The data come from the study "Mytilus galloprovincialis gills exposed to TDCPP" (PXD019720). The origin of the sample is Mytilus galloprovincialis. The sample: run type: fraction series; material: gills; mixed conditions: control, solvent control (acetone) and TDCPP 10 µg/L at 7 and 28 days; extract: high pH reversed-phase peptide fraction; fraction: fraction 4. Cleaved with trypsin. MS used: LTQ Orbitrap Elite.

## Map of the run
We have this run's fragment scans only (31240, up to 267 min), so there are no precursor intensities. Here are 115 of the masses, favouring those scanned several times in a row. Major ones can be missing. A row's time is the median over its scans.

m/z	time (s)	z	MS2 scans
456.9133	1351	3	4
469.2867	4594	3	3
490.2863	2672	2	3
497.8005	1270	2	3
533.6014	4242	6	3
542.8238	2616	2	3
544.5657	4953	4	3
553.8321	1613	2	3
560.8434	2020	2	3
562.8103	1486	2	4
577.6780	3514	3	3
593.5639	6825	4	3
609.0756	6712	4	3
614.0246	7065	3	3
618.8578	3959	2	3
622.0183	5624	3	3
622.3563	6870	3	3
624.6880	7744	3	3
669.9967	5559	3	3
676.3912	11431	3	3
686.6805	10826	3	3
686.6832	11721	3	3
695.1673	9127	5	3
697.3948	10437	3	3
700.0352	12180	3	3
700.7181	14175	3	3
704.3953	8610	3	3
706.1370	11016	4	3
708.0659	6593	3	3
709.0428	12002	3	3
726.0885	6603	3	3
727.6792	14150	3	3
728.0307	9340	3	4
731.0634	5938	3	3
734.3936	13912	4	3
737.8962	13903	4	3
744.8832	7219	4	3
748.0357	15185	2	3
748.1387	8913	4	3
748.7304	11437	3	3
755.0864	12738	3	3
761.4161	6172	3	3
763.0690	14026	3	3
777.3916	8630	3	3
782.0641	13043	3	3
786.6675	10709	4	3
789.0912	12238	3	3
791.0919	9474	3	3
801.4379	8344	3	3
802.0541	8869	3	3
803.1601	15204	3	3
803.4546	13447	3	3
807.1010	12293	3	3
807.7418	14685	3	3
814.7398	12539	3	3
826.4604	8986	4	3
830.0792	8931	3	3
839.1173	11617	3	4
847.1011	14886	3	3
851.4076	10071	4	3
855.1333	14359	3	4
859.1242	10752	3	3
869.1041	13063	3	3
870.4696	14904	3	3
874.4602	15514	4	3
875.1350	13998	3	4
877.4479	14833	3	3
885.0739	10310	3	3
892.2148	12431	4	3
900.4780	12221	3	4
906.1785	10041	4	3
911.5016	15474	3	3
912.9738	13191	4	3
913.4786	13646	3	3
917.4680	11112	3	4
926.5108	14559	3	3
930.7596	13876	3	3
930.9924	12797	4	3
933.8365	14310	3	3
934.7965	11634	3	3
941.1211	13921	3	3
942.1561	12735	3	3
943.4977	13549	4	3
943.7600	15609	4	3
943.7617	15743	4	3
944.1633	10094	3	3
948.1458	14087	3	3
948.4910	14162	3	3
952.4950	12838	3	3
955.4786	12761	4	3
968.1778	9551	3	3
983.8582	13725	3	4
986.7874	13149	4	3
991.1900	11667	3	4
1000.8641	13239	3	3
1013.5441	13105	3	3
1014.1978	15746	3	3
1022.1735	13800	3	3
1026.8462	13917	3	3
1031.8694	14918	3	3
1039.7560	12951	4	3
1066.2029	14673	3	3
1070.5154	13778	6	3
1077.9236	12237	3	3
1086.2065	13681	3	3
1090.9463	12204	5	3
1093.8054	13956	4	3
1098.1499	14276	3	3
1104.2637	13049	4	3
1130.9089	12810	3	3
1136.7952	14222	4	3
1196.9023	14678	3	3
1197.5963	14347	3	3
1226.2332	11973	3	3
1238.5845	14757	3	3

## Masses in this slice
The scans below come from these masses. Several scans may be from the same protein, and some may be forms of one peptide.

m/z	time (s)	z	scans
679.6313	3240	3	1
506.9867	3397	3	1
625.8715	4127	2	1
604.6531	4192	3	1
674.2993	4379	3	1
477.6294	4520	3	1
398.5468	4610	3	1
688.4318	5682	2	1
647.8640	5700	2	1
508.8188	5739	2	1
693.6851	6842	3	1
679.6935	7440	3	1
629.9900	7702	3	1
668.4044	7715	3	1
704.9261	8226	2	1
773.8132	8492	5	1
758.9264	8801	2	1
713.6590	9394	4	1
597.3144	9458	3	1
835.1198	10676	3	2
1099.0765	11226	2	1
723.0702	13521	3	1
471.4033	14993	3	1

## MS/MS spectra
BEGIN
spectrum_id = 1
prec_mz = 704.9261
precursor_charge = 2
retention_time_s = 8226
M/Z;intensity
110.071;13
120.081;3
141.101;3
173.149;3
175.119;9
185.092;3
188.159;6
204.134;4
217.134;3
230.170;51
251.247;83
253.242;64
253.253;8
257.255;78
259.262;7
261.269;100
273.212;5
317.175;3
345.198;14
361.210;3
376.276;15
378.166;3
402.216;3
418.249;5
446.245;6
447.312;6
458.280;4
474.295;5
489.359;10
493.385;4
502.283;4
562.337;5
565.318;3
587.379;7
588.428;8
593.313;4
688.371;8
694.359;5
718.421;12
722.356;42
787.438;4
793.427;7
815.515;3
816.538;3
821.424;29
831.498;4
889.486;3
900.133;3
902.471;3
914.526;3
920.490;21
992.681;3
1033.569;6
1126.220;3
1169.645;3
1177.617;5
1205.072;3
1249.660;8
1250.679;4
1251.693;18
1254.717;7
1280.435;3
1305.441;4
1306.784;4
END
Fragment matches:
* 376.276 = y1
* 489.359 = y2
* 588.428 = y3
* 816.538 = y5
* 345.198 = b1
* 446.245 = b2
* 593.313 = b3
* 722.356 = b4
* 821.424 = b5
* 920.490 = b6
* 1033.569 = b7
* 418.249 = a2
* 565.318 = a3
* 694.359 = a4
* 793.427 = a5
* 378.166 = internal-TFE
* 120.081 = imm(F)
* 230.170 = tag ion
What it could be: {"[+229.1629]-DTFEVVIK[+229.1629]": 0.99}

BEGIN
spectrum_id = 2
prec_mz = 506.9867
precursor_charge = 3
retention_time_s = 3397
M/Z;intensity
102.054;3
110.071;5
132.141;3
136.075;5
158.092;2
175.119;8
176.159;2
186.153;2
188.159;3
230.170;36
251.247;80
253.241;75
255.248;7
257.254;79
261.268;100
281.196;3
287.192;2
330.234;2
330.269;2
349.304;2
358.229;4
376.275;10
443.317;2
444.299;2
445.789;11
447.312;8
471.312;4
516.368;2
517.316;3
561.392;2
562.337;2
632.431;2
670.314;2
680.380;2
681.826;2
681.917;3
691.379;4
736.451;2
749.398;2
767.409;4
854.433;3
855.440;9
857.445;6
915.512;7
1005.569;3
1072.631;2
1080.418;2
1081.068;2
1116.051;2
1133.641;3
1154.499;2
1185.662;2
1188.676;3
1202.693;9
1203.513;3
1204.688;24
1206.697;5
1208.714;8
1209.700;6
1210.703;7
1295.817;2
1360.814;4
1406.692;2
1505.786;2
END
Fragment matches:
* 376.275 = y1
* 447.312 = y2
* 562.337 = y3
* 691.379 = y4
* 287.192 = b1
* 358.229 = b2
* 471.312 = b3
* 1072.631 = b6
* 330.234 = a2
* 443.317 = a3
* 102.054 = imm(E)
* 230.170 = tag ion
What it could be: {"[+229.1629]-GAIK[+229.1629]EDAK[+229.1629]": 0.90}

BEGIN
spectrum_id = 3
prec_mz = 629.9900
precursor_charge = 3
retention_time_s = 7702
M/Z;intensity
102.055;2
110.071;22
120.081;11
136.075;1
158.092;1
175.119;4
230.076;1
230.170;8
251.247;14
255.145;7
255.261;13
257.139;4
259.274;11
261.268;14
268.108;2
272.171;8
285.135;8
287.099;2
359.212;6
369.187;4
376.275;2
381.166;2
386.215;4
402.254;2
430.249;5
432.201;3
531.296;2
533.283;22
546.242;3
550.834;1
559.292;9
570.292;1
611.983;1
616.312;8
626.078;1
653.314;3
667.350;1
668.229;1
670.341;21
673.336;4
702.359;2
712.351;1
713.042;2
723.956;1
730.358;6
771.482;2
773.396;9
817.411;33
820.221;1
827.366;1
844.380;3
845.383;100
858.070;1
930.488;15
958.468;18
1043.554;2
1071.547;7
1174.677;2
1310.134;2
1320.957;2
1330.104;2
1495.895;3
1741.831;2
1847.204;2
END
Fragment matches:
* 175.119 = y1
* 272.171 = y2
* 386.215 = y3
* 533.283 = y4
* 670.341 = y5
* 817.411 = y6
* 930.488 = y7
* 359.212 = b1
* 430.249 = b2
* 559.292 = b3
* 616.312 = b4
* 673.336 = b5
* 730.358 = b6
* 845.383 = b7
* 958.468 = b8
* 1071.547 = b9
* 158.092 = y1-17
* 255.145 = y2-17
* 369.187 = y3-17
* 653.314 = y5-17
* 712.351 = b6-18
* 827.366 = b7-18
* 402.254 = a2
* 531.296 = a3
* 702.359 = a6
* 1043.554 = a9
* 230.076 = internal-GGD
* 257.139 = internal-FH-28
* 285.135 = internal-FH
* 287.099 = internal-GGGD
* 432.201 = internal-FHF
* 546.242 = internal-FHFN
* 102.055 = imm(E)
* 110.071 = imm(H)
* 120.081 = imm(F)
* 230.170 = tag ion
What it could be: {"[+229.1629]-EAEGGGDILFHFNPR": 0.99}

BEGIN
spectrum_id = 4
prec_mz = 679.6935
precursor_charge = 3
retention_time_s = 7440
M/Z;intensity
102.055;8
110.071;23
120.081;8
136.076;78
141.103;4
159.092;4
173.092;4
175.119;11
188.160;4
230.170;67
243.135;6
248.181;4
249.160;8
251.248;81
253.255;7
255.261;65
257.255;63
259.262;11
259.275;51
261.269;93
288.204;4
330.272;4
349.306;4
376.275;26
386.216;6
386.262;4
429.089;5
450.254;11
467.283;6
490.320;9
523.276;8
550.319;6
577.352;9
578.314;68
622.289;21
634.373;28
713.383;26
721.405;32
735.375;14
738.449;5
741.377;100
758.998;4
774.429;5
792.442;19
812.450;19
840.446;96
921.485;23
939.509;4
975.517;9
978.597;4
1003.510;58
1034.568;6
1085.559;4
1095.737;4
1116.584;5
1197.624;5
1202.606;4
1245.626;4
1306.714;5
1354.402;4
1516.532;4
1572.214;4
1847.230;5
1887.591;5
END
Fragment matches:
* 376.275 = y1
* 490.320 = y2
* 577.352 = y3
* 634.373 = y4
* 721.405 = y5
* 792.442 = y6
* 921.485 = y7
* 1034.568 = y8
* 1197.624 = y9
* 450.254 = b2
* 578.314 = b3
* 741.377 = b4
* 840.446 = b5
* 1003.510 = b6
* 1116.584 = b7
* 1245.626 = b8
* 774.429 = y6-18
* 550.319 = a3
* 713.383 = a4
* 812.450 = a5
* 975.517 = a6
* 243.135 = internal-IE
* 102.055 = imm(E)
* 136.076 = imm(Y)
* 230.170 = tag ion
What it could be: {"[+229.1629]-GYQYVYIEASGSNK[+229.1629]": 0.99}

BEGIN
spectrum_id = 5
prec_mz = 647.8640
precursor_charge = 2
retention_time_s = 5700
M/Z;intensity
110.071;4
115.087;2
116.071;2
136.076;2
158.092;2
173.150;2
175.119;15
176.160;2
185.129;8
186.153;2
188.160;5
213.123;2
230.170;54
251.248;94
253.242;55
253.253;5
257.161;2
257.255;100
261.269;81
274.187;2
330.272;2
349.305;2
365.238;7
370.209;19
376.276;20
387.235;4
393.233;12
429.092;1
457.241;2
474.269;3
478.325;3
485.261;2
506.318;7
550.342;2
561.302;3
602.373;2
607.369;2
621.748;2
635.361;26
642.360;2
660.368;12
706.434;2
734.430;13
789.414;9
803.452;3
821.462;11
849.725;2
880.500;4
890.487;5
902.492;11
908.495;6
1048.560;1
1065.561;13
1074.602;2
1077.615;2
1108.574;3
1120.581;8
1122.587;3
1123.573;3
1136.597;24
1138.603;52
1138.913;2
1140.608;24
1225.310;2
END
Fragment matches:
* 175.119 = y1
* 274.187 = y2
* 387.235 = y3
* 474.269 = y4
* 561.302 = y5
* 660.368 = y6
* 789.414 = y7
* 902.492 = y8
* 393.233 = b1
* 506.318 = b2
* 635.361 = b3
* 734.430 = b4
* 821.462 = b5
* 908.495 = b6
* 158.092 = y1-17
* 257.161 = y2-17
* 370.209 = y3-17
* 457.241 = y4-17
* 642.360 = y6-18
* 803.452 = b5-18
* 890.487 = b6-18
* 365.238 = a1
* 478.325 = a2
* 607.369 = a3
* 706.434 = a4
* 880.500 = a6
* 136.076 = imm(Y)
* 230.170 = tag ion
What it could be: {"[+229.1629]-YIEVSSP[+15.9949]VR": 0.90}

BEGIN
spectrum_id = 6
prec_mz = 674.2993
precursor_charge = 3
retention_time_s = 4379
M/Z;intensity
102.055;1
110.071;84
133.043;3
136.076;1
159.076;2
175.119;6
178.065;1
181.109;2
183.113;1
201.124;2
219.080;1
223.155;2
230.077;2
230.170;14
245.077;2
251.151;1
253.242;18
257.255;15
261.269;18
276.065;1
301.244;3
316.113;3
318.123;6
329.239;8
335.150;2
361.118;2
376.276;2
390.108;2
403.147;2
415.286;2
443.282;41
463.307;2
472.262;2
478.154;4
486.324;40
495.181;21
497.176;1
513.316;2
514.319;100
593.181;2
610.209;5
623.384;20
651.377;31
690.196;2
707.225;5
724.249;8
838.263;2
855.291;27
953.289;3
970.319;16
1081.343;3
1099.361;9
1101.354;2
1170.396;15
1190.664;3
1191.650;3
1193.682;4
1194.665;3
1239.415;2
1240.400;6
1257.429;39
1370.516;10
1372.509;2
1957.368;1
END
Fragment matches:
* 175.119 = y1
* 335.150 = y2
* 495.181 = y3
* 610.209 = y4
* 724.249 = y5
* 855.291 = y6
* 970.319 = y7
* 1099.361 = y8
* 1170.396 = y9
* 1257.429 = y10
* 1370.516 = y11
* 329.239 = b1
* 443.282 = b2
* 514.319 = b3
* 651.377 = b4
* 318.123 = y2-17
* 478.154 = y3-17
* 593.181 = y4-17
* 707.225 = y5-17
* 838.263 = y6-17
* 953.289 = y7-17
* 1081.343 = y8-18
* 1239.415 = y10-18
* 1240.400 = y10-17
* 301.244 = a1
* 415.286 = a2
* 486.324 = a3
* 623.384 = a4
* 159.076 = internal-SA
* 183.113 = internal-LS-18
* 201.124 = internal-LS
* 223.155 = internal-HL-28
* 230.077 = internal-ND
* 245.077 = internal-ED
* 251.151 = internal-HL
* 276.065 = internal-DC[+57.0215]
* 316.113 = internal-AED
* 361.118 = internal-DMN
* 390.108 = internal-NDC[+57.0215]
* 403.147 = internal-SAED
* 102.055 = imm(E)
* 110.071 = imm(H)
* 133.043 = imm(C(cam))
* 230.170 = tag ion
What it could be: {"[+229.1629]-VNAHLSAEDMNDC[+57.0215]C[+57.0215]R": 0.99}

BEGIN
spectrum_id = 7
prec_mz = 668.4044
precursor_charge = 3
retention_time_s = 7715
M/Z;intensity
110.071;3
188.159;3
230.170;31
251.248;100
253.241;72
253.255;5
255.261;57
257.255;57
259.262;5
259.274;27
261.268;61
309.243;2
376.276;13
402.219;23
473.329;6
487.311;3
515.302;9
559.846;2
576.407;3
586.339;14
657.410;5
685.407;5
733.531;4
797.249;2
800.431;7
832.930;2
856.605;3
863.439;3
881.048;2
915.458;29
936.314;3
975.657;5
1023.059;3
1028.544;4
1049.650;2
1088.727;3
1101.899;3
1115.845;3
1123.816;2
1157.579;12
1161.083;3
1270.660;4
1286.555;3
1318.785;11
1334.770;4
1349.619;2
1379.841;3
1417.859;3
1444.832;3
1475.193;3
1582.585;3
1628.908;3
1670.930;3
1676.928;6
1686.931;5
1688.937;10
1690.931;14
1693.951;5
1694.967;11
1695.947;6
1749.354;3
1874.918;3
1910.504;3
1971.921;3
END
Fragment matches:
* 376.276 = y1
* 733.531 = y2
* 975.657 = y4
* 1088.727 = y5
* 1318.785 = y7
* 1417.859 = y8
* 402.219 = b2
* 515.302 = b3
* 586.339 = b4
* 685.407 = b5
* 800.431 = b6
* 915.458 = b7
* 1028.544 = b8
* 1157.579 = b9
* 1270.660 = b10
* 487.311 = a3
* 657.410 = a5
* 230.170 = tag ion
What it could be: {"[+229.1629]-GDIAVDDIELK[+229.1629]K[+229.1629]": 0.99}

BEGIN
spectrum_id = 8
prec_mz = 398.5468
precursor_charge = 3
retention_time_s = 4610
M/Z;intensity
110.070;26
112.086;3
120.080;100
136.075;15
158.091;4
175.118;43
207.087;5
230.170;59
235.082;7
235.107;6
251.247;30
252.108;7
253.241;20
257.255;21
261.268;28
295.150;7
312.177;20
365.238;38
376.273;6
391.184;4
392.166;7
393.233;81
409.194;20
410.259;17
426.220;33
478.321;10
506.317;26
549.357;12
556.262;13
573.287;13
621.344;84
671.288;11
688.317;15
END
Fragment matches:
* 175.118 = y1
* 312.177 = y2
* 426.220 = y3
* 573.287 = y4
* 688.317 = y5
* 393.233 = b1
* 506.317 = b2
* 621.344 = b3
* 158.091 = y1-17
* 295.150 = y2-17
* 409.194 = y3-17
* 556.262 = y4-17
* 671.288 = y5-17
* 365.238 = a1
* 478.321 = a2
* 252.108 = internal-NH
* 110.070 = imm(H)
* 112.086 = imm(R-17)
* 120.080 = imm(F)
* 136.075 = imm(Y)
* 230.170 = tag ion
What it could be: {"[+229.1629]-YIDFNHR": 0.99}

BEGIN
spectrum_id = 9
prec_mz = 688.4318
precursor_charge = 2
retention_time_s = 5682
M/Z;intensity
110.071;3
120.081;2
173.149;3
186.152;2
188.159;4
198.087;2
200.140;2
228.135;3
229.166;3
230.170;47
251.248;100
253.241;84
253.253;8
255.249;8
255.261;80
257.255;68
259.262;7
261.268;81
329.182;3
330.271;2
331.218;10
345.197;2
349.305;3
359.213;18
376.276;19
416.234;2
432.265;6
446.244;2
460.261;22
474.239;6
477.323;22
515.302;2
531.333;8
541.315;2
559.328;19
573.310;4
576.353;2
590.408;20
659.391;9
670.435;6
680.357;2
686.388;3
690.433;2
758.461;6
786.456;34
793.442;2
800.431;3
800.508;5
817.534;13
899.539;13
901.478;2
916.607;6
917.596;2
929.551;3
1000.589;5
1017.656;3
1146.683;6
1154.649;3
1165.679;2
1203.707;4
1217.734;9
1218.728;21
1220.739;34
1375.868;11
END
Fragment matches:
* 376.276 = y1
* 477.323 = y2
* 590.408 = y3
* 817.534 = y5
* 916.607 = y6
* 1017.656 = y7
* 359.213 = b1
* 460.261 = b2
* 559.328 = b3
* 786.456 = b5
* 899.539 = b6
* 1000.589 = b7
* 800.508 = y5-17
* 541.315 = b3-18
* 331.218 = a1
* 432.265 = a2
* 531.333 = a3
* 758.461 = a5
* 329.182 = internal-TVQ
* 230.170 = tag ion
What it could be: {"[+229.1629]-ETVQVITK[+229.1629]": 0.80}

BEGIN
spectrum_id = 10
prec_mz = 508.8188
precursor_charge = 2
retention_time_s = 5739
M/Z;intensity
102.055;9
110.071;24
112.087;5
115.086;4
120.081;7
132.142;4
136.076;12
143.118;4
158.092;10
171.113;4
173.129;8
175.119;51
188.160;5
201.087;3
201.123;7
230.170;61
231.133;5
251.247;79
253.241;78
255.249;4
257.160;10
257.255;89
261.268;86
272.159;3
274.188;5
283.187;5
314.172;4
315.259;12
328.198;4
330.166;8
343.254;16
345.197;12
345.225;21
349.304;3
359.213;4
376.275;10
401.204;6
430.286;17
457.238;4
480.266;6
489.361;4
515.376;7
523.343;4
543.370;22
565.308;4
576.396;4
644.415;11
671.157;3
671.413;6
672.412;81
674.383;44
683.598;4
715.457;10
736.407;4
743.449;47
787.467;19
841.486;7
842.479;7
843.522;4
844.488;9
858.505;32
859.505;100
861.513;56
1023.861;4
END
Fragment matches:
* 175.119 = y1
* 274.188 = y2
* 345.225 = y3
* 674.383 = y6
* 343.254 = b1
* 430.286 = b2
* 543.370 = b3
* 672.412 = b4
* 743.449 = b5
* 158.092 = y1-17
* 257.160 = y2-17
* 328.198 = y3-17
* 457.238 = y4-17
* 315.259 = a1
* 515.376 = a3
* 644.415 = a4
* 715.457 = a5
* 314.172 = internal-IEA
* 330.166 = internal-SIE
* 401.204 = internal-SIEA
* 102.055 = imm(E)
* 112.087 = imm(R-17)
* 230.170 = tag ion
What it could be: {"[+229.1629]-ISIEAVR": 0.85}

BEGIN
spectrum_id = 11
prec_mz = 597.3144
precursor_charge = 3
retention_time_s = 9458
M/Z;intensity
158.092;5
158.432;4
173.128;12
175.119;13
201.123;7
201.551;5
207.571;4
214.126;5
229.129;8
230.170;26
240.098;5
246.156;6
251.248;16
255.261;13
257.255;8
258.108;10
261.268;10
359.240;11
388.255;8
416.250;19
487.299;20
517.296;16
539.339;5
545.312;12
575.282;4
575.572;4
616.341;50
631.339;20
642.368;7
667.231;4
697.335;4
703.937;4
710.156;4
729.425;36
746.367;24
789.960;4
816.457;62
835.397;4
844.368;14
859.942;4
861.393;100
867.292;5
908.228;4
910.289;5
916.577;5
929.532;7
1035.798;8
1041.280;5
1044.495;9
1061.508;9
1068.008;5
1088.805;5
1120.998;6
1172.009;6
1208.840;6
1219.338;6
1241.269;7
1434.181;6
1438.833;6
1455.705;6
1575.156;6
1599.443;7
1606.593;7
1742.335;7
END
Fragment matches:
* 175.119 = y1
* 246.156 = y2
* 359.240 = y3
* 487.299 = y4
* 616.341 = y5
* 729.425 = y6
* 816.457 = y7
* 929.532 = y8
* 416.250 = b1
* 517.296 = b2
* 631.339 = b3
* 746.367 = b4
* 861.393 = b5
* 1061.508 = b7
* 158.092 = y1-17
* 229.129 = y2-17
* 844.368 = b5-17
* 388.255 = a1
* 173.128 = internal-LS-28
* 201.123 = internal-LS
* 240.098 = internal-EQ-18
* 258.108 = internal-EQ
* 230.170 = tag ion
What it could be: {"[+229.1629]-WTNDDLSIEQLAR": 0.99}

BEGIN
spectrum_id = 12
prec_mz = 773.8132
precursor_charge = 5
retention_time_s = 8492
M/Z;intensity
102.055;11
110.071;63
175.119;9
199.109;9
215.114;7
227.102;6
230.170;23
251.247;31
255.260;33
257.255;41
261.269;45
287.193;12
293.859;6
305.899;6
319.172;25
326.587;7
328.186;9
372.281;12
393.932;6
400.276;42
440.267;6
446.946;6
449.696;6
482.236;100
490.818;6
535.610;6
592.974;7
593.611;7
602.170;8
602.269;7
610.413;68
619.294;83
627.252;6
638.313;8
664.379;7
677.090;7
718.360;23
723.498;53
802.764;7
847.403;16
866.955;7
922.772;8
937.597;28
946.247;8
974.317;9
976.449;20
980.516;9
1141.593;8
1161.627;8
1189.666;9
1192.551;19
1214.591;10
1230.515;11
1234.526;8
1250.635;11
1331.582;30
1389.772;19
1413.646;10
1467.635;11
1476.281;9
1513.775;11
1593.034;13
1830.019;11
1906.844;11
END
Fragment matches:
* 175.119 = y1
* 319.172 = y3
* 482.236 = y4
* 619.294 = y5
* 718.360 = y6
* 847.403 = y7
* 976.449 = y8
* 1234.526 = y10
* 1331.582 = y11
* 287.193 = b1
* 400.276 = b2
* 610.413 = b4
* 723.498 = b5
* 937.597 = b7
* 215.114 = y2-17
* 602.269 = y5-17
* 372.281 = a2
* 199.109 = internal-PE-28
* 227.102 = internal-PE
* 328.186 = internal-LVD
* 102.055 = imm(E)
* 110.071 = imm(H)
* 230.170 = tag ion
What it could be: {"[+229.1629]-GLPLLVDTSK[+229.1629]PEIVERDNVPEEEEVHYSGR": 0.90}

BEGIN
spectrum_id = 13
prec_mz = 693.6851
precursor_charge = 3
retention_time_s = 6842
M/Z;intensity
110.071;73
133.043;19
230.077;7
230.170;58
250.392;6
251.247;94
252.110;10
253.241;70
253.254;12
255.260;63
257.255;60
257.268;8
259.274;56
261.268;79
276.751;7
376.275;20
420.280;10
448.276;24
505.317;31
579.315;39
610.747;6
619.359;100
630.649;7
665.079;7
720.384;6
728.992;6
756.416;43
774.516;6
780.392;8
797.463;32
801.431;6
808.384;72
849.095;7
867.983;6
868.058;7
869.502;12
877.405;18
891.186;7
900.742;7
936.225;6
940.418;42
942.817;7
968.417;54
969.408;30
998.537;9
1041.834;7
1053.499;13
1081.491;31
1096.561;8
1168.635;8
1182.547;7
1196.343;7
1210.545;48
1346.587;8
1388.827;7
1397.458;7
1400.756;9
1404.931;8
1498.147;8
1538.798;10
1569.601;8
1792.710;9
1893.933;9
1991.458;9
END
Fragment matches:
* 376.275 = y1
* 505.317 = y2
* 619.359 = y3
* 756.416 = y4
* 869.502 = y5
* 998.537 = y6
* 448.276 = b2
* 579.315 = b3
* 808.384 = b5
* 968.417 = b6
* 1081.491 = b7
* 1210.545 = b8
* 420.280 = a2
* 780.392 = a5
* 940.418 = a6
* 1053.499 = a7
* 1182.547 = a8
* 110.071 = imm(H)
* 133.043 = imm(C(cam))
* 230.170 = tag ion
What it could be: {"[+229.1629]-AFMDNC[+57.0215]LEIHNEK[+229.1629]": 0.99}

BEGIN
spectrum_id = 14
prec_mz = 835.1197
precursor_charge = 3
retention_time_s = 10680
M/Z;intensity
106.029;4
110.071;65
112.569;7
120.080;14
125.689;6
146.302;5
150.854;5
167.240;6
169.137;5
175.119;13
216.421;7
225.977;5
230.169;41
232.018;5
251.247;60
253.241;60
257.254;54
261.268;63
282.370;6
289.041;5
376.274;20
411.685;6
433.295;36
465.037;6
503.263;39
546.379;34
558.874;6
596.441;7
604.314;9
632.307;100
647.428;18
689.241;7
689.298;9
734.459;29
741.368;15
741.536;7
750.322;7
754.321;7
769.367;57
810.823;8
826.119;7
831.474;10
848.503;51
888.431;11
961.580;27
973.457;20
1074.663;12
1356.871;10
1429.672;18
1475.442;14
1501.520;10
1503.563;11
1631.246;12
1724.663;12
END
Fragment matches:
* 376.274 = y1
* 433.295 = y2
* 546.379 = y3
* 647.428 = y4
* 734.459 = y5
* 848.503 = y6
* 961.580 = y7
* 1074.663 = y8
* 503.263 = b3
* 632.307 = b4
* 769.367 = b5
* 973.457 = b7
* 1429.672 = b11
* 831.474 = y6-17
* 604.314 = a4
* 741.368 = a5
* 110.071 = imm(H)
* 120.080 = imm(F)
* 230.169 = tag ion
What it could be: {"[+229.1629]-GTDEHFGLEVDIINSTLGK[+229.1629]": 0.99}

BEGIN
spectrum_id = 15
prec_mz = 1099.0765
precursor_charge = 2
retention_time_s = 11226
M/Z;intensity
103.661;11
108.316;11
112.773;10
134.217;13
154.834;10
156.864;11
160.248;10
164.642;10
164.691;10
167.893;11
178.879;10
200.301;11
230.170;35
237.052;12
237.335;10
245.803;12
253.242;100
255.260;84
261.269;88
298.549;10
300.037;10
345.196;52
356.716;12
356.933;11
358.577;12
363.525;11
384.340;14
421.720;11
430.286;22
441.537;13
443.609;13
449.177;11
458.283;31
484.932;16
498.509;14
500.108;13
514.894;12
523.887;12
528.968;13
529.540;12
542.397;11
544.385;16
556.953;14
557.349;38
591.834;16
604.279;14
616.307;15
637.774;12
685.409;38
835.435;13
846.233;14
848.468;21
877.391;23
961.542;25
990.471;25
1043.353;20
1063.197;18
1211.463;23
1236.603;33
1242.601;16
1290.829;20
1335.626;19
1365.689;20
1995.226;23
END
Fragment matches:
* 604.279 = y5
* 345.196 = b1
* 458.283 = b2
* 557.349 = b3
* 685.409 = b4
* 848.468 = b5
* 961.542 = b6
* 1236.603 = b8
* 430.286 = a2
* 230.170 = tag ion
What it could be: {"[+229.1629]-DIVQYIC[+57.0215]DK[+229.1629]EDVIE": 0.99}

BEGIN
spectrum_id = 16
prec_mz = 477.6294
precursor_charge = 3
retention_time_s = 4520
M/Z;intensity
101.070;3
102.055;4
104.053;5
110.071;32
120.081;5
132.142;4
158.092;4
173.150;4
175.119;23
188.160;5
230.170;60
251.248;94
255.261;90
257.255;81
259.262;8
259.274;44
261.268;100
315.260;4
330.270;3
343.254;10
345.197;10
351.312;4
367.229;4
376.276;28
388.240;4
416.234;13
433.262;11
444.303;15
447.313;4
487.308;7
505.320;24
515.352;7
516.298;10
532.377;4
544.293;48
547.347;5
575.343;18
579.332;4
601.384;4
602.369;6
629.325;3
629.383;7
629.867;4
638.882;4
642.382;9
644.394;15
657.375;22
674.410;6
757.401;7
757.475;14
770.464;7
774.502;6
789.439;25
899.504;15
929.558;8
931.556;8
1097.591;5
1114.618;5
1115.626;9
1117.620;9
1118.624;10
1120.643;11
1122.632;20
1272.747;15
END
Fragment matches:
* 175.119 = y1
* 532.377 = y2
* 774.502 = y4
* 345.197 = b1
* 416.234 = b2
* 544.293 = b3
* 657.375 = b4
* 770.464 = b5
* 899.504 = b6
* 158.092 = y1-17
* 515.352 = y2-17
* 644.394 = y3-17
* 757.475 = y4-17
* 388.240 = a2
* 516.298 = a3
* 629.383 = a4
* 101.070 = imm(Q)
* 102.055 = imm(E)
* 230.170 = tag ion
What it could be: {"[+229.1629]-DAQILEK[+229.1629]R": 0.99}
Probably mixed in: [+229.1629]-ITMVDHEK[+229.1629], 3+, precursor 477.61. Ions: y1 376.276, b2 444.303, y2 505.320, b3 575.343, y3 642.382, b4 674.410, y4 757.401, b5 789.439

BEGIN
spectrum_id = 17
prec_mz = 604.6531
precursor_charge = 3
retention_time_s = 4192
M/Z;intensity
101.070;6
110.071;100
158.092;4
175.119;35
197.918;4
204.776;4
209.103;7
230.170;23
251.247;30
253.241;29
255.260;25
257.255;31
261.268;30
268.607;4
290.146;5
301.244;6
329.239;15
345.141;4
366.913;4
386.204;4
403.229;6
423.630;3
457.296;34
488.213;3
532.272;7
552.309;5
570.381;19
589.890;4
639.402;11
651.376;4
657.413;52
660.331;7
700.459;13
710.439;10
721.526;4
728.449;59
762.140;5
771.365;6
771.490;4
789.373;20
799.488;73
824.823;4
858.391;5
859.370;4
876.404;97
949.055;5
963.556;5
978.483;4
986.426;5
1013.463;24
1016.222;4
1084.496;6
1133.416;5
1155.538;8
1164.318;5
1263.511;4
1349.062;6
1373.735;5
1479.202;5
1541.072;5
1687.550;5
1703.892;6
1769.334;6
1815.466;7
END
Fragment matches:
* 175.119 = y1
* 290.146 = y2
* 403.229 = y3
* 532.272 = y4
* 660.331 = y5
* 789.373 = y6
* 876.404 = y7
* 1013.463 = y8
* 1084.496 = y9
* 1155.538 = y10
* 329.239 = b1
* 457.296 = b2
* 570.381 = b3
* 657.413 = b4
* 728.449 = b5
* 799.488 = b6
* 158.092 = y1-17
* 386.204 = y3-17
* 771.365 = y6-18
* 858.391 = y7-18
* 859.370 = y7-17
* 639.402 = b4-18
* 710.439 = b5-18
* 301.244 = a1
* 700.459 = a5
* 771.490 = a6
* 209.103 = internal-AH
* 345.141 = internal-SEQ
* 101.070 = imm(Q)
* 110.071 = imm(H)
* 230.170 = tag ion
What it could be: {"[+229.1629]-VQISAAHSEQEIDR": 0.99}

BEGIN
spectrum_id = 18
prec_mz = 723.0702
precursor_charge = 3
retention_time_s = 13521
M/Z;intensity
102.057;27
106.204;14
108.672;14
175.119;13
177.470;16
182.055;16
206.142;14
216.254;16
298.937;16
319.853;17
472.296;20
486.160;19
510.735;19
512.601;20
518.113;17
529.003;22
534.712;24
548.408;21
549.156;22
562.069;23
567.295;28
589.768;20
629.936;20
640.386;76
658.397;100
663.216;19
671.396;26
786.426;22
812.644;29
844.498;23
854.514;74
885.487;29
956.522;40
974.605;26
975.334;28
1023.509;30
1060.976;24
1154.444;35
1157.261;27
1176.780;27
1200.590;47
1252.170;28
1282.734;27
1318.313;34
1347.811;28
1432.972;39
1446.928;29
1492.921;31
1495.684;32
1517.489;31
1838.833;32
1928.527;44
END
Fragment matches:
* 175.119 = y1
* 671.396 = y5
* 786.426 = y6
* 885.487 = y7
* 956.522 = y8
* 1200.590 = y10
* 472.296 = b2
* 658.397 = b4
* 854.514 = b6
* 640.386 = b4-18
What it could be: {"[+229.1629]-ELVSPVLEDAVDFLVHR": 0.99}

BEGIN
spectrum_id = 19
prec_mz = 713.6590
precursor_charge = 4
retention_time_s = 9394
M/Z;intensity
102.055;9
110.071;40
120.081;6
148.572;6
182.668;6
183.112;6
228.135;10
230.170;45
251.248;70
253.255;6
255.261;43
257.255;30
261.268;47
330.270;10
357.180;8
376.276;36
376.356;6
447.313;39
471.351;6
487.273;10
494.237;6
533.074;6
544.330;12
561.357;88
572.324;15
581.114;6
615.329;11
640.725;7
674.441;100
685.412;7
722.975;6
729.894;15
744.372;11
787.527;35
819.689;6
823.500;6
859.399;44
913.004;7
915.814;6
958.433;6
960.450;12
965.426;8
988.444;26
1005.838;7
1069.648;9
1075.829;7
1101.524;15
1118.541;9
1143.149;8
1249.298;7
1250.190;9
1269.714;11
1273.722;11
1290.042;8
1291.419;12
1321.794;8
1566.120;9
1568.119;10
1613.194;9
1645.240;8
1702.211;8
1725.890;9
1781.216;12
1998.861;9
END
Fragment matches:
* 376.276 = y1
* 447.313 = y2
* 561.357 = y3
* 674.441 = y4
* 787.527 = y5
* 487.273 = b2
* 615.329 = b3
* 744.372 = b4
* 859.399 = b5
* 988.444 = b6
* 1101.524 = b7
* 729.894 = b8^2+
* 544.330 = y3-17
* 960.450 = a6
* 228.135 = internal-LN
* 357.180 = internal-LNE
* 471.351 = internal-IK[+229.1629]
* 494.237 = internal-HLNE
* 102.055 = imm(E)
* 110.071 = imm(H)
* 230.170 = tag ion
What it could be: {"[+229.1629]-QEQEDEIK[+229.1629]HLNELILNAK[+229.1629]": 0.99}

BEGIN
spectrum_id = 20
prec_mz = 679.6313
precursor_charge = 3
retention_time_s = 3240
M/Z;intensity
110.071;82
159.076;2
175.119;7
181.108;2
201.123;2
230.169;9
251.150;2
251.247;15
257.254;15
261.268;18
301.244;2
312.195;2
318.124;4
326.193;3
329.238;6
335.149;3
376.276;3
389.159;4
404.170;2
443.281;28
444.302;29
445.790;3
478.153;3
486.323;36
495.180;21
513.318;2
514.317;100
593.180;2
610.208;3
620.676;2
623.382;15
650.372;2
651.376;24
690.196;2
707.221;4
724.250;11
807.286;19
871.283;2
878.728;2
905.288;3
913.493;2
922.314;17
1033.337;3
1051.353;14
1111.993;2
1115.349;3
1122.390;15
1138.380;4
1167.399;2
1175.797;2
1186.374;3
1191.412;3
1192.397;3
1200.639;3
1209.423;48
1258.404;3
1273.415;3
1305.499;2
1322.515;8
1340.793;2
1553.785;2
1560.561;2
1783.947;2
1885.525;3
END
Compared with scan 6, the neutral mass is about 16.00 Da heavier. The peaks in common include that scan's b2, b3, b4, y1, y2, y3, y4 and y5. Moved by the same mass: that scan's y6 to 871.283, y8 to 1115.349, y10 to 1273.415.
Fragment matches:
* 175.119 = y1
* 335.149 = y2
* 495.180 = y3
* 610.208 = y4
* 724.250 = y5
* 871.283 = y6
* 1115.349 = y8
* 1273.415 = y10
* 329.238 = b1
* 443.281 = b2
* 514.317 = b3
* 651.376 = b4
* 326.193 = b4^2+
* 318.124 = y2-17
* 478.153 = y3-17
* 593.180 = y4-17
* 707.221 = y5-17
* 807.286 = y6-64
* 922.314 = y7-64
* 1051.353 = y8-64
* 1122.390 = y9-64
* 1209.423 = y10-64
* 1322.515 = y11-64
* 301.244 = a1
* 486.323 = a3
* 623.382 = a4
* 159.076 = internal-SA
* 201.123 = internal-LS
* 251.150 = internal-HL
* 110.071 = imm(H)
* 230.169 = tag ion
What it could be: {"[+229.1629]-VNAHLSAEDM[+15.9949]NDC[+57.0215]C[+57.0215]R": 0.99}

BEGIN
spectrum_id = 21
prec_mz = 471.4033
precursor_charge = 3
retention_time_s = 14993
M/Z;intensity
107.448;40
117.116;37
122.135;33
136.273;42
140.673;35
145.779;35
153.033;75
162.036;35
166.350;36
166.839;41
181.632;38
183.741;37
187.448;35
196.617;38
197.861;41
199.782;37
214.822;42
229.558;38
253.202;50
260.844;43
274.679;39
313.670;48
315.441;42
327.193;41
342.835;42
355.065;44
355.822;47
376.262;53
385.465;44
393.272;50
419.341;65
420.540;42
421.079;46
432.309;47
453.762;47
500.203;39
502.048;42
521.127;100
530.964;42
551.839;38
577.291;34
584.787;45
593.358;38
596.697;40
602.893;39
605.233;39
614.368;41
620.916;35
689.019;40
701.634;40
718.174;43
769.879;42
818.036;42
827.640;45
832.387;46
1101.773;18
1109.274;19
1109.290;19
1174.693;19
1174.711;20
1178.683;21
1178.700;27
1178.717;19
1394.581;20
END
Fragment matches: nothing assigned
What it could be: not identified

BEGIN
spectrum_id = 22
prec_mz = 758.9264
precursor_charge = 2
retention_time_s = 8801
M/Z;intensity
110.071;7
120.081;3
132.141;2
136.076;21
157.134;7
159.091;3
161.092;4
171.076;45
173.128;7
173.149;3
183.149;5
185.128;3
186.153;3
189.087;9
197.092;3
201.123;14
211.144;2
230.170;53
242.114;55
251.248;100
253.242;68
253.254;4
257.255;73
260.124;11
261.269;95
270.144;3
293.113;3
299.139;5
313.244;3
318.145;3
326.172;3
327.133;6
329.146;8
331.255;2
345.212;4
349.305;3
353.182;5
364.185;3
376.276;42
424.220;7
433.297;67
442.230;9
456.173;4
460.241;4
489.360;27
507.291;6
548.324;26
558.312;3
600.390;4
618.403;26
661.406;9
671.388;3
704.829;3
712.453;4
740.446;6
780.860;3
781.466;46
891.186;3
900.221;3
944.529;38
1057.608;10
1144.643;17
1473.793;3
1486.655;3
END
Fragment matches:
* 376.276 = y1
* 489.360 = y2
* 618.403 = y3
* 781.466 = y4
* 944.529 = y5
* 1057.608 = y6
* 1144.643 = y7
* 189.087 = b2
* 260.124 = b3
* 460.241 = b5
* 600.390 = y3-18
* 171.076 = b2-18
* 242.114 = b3-18
* 442.230 = b5-18
* 161.092 = a2
* 364.185 = internal-SLY
* 456.173 = internal-YYE
* 136.076 = imm(Y)
* 230.170 = tag ion
What it could be: {"STAISLYYELK[+229.1629]": 0.99}

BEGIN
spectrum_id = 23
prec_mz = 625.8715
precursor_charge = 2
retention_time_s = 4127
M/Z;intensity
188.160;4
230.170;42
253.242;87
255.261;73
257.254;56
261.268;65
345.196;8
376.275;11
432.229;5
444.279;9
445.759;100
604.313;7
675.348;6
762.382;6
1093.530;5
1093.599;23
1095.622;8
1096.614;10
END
Fragment matches:
* 376.275 = y1
* 345.196 = b1
* 432.229 = b2
* 604.313 = b4
* 675.348 = b5
* 762.382 = b6
* 230.170 = tag ion
What it could be: {"[+229.1629]-DSATASLK[+229.1629]": 0.90}

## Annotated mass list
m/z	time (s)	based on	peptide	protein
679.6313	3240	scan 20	[+229.1629]-VNAHLSAEDM[+15.9949]NDC[+57.0215]C[+57.0215]R	Cathepsin B-like cysteine proteinase (A0A8B6DHE3)
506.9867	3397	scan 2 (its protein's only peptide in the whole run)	[+229.1629]-GAIK[+229.1629]EDAK[+229.1629]	Uncharacterized protein (A0A8B6C8J7) (rests on one peptide)
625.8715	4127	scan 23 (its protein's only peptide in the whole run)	[+229.1629]-DSATASLK[+229.1629]	Uncharacterized protein (A0A8B6C4F2) (rests on one peptide)
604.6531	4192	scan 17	[+229.1629]-VQISAAHSEQEIDR	Glycine C-acetyltransferase (A0A8B6GJF2)
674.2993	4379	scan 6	[+229.1629]-VNAHLSAEDMNDC[+57.0215]C[+57.0215]R	Cathepsin B-like cysteine proteinase (A0A8B6DHE3)
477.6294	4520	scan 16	[+229.1629]-DAQILEK[+229.1629]R	Cilia- and flagella-associated protein 45 (A0A8B6EZW6)
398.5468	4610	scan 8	[+229.1629]-YIDFNHR	Galectin 1 (A0A0C5Q4E5)
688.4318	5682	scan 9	[+229.1629]-ETVQVITK[+229.1629] (uncertain)	Cilia- and flagella-associated protein 45 (A0A8B6EZW6), if the peptide is right
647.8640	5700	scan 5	[+229.1629]-YIEVSSP[+15.9949]VR	Metalloendopeptidase (A0A8B6BG18)
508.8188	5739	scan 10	[+229.1629]-ISIEAVR	Metalloendopeptidase (A0A8B6BG18)
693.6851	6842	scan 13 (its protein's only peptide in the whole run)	[+229.1629]-AFMDNC[+57.0215]LEIHNEK[+229.1629]	Long-chain-acyl-CoA dehydrogenase (A0A8B6FHR5) (rests on one peptide)
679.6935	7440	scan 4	[+229.1629]-GYQYVYIEASGSNK[+229.1629]	Metalloendopeptidase (A0A8B6BG18)
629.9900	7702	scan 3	[+229.1629]-EAEGGGDILFHFNPR	a variant or close relative of Galectin 1 (A0A0C5Q4E5)
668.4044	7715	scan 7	[+229.1629]-GDIAVDDIELK[+229.1629]K[+229.1629]	Metalloendopeptidase (A0A8B6BG18)
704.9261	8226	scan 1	[+229.1629]-DTFEVVIK[+229.1629]	Galectin 1 (A0A0C5Q4E5)
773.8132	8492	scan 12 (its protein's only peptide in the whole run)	[+229.1629]-GLPLLVDTSK[+229.1629]PEIVERDNVPEEEEVHYSGR	A-kinase anchor protein 2 C-terminal domain-containing protein (A0A8B6H5M6) (rests on one peptide)
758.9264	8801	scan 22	STAISLYYELK[+229.1629]	Elongation factor 2 (A0A8B6EYD8)
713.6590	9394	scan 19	[+229.1629]-QEQEDEIK[+229.1629]HLNELILNAK[+229.1629]	Cilia- and flagella-associated protein 45 (A0A8B6EZW6)
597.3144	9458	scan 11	[+229.1629]-WTNDDLSIEQLAR	Cilia- and flagella-associated protein 45 (A0A8B6EZW6)
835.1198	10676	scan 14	[+229.1629]-GTDEHFGLEVDIINSTLGK[+229.1629]	Glycine C-acetyltransferase (A0A8B6GJF2)
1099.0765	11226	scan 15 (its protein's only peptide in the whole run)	[+229.1629]-DIVQYIC[+57.0215]DK[+229.1629]EDVIE	Acyl carrier protein (A0A8B6CIW7) (rests on one peptide)
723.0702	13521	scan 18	[+229.1629]-ELVSPVLEDAVDFLVHR	CARD domain-containing protein (A0A8B6F939)
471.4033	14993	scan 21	unlabelled	-

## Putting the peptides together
- Scans 1, 3 and 8: 3 peptides of Galectin 1 (A0A0C5Q4E5) or of its close relatives.
- Scans 4, 5, 7 and 10: 4 peptides of Metalloendopeptidase (MGAL_10B067281, A0A8B6BG18). These scans cover residues 386-399, 474-480, 571-579 and 665-676 of its 919 residues.
- Scans 11, 16 and 19: 3 peptides of Cilia- and flagella-associated protein 45 (MGAL_10B036346, A0A8B6EZW6). These scans cover residues 58-70, 195-212 and 218-225 of its 560 residues. Scan 9 may belong here too.
- Scans 14 and 17: 2 peptides of Glycine C-acetyltransferase (MGAL_10B034623, A0A8B6GJF2). These scans cover residues 253-271 and 397-410 of its 444 residues.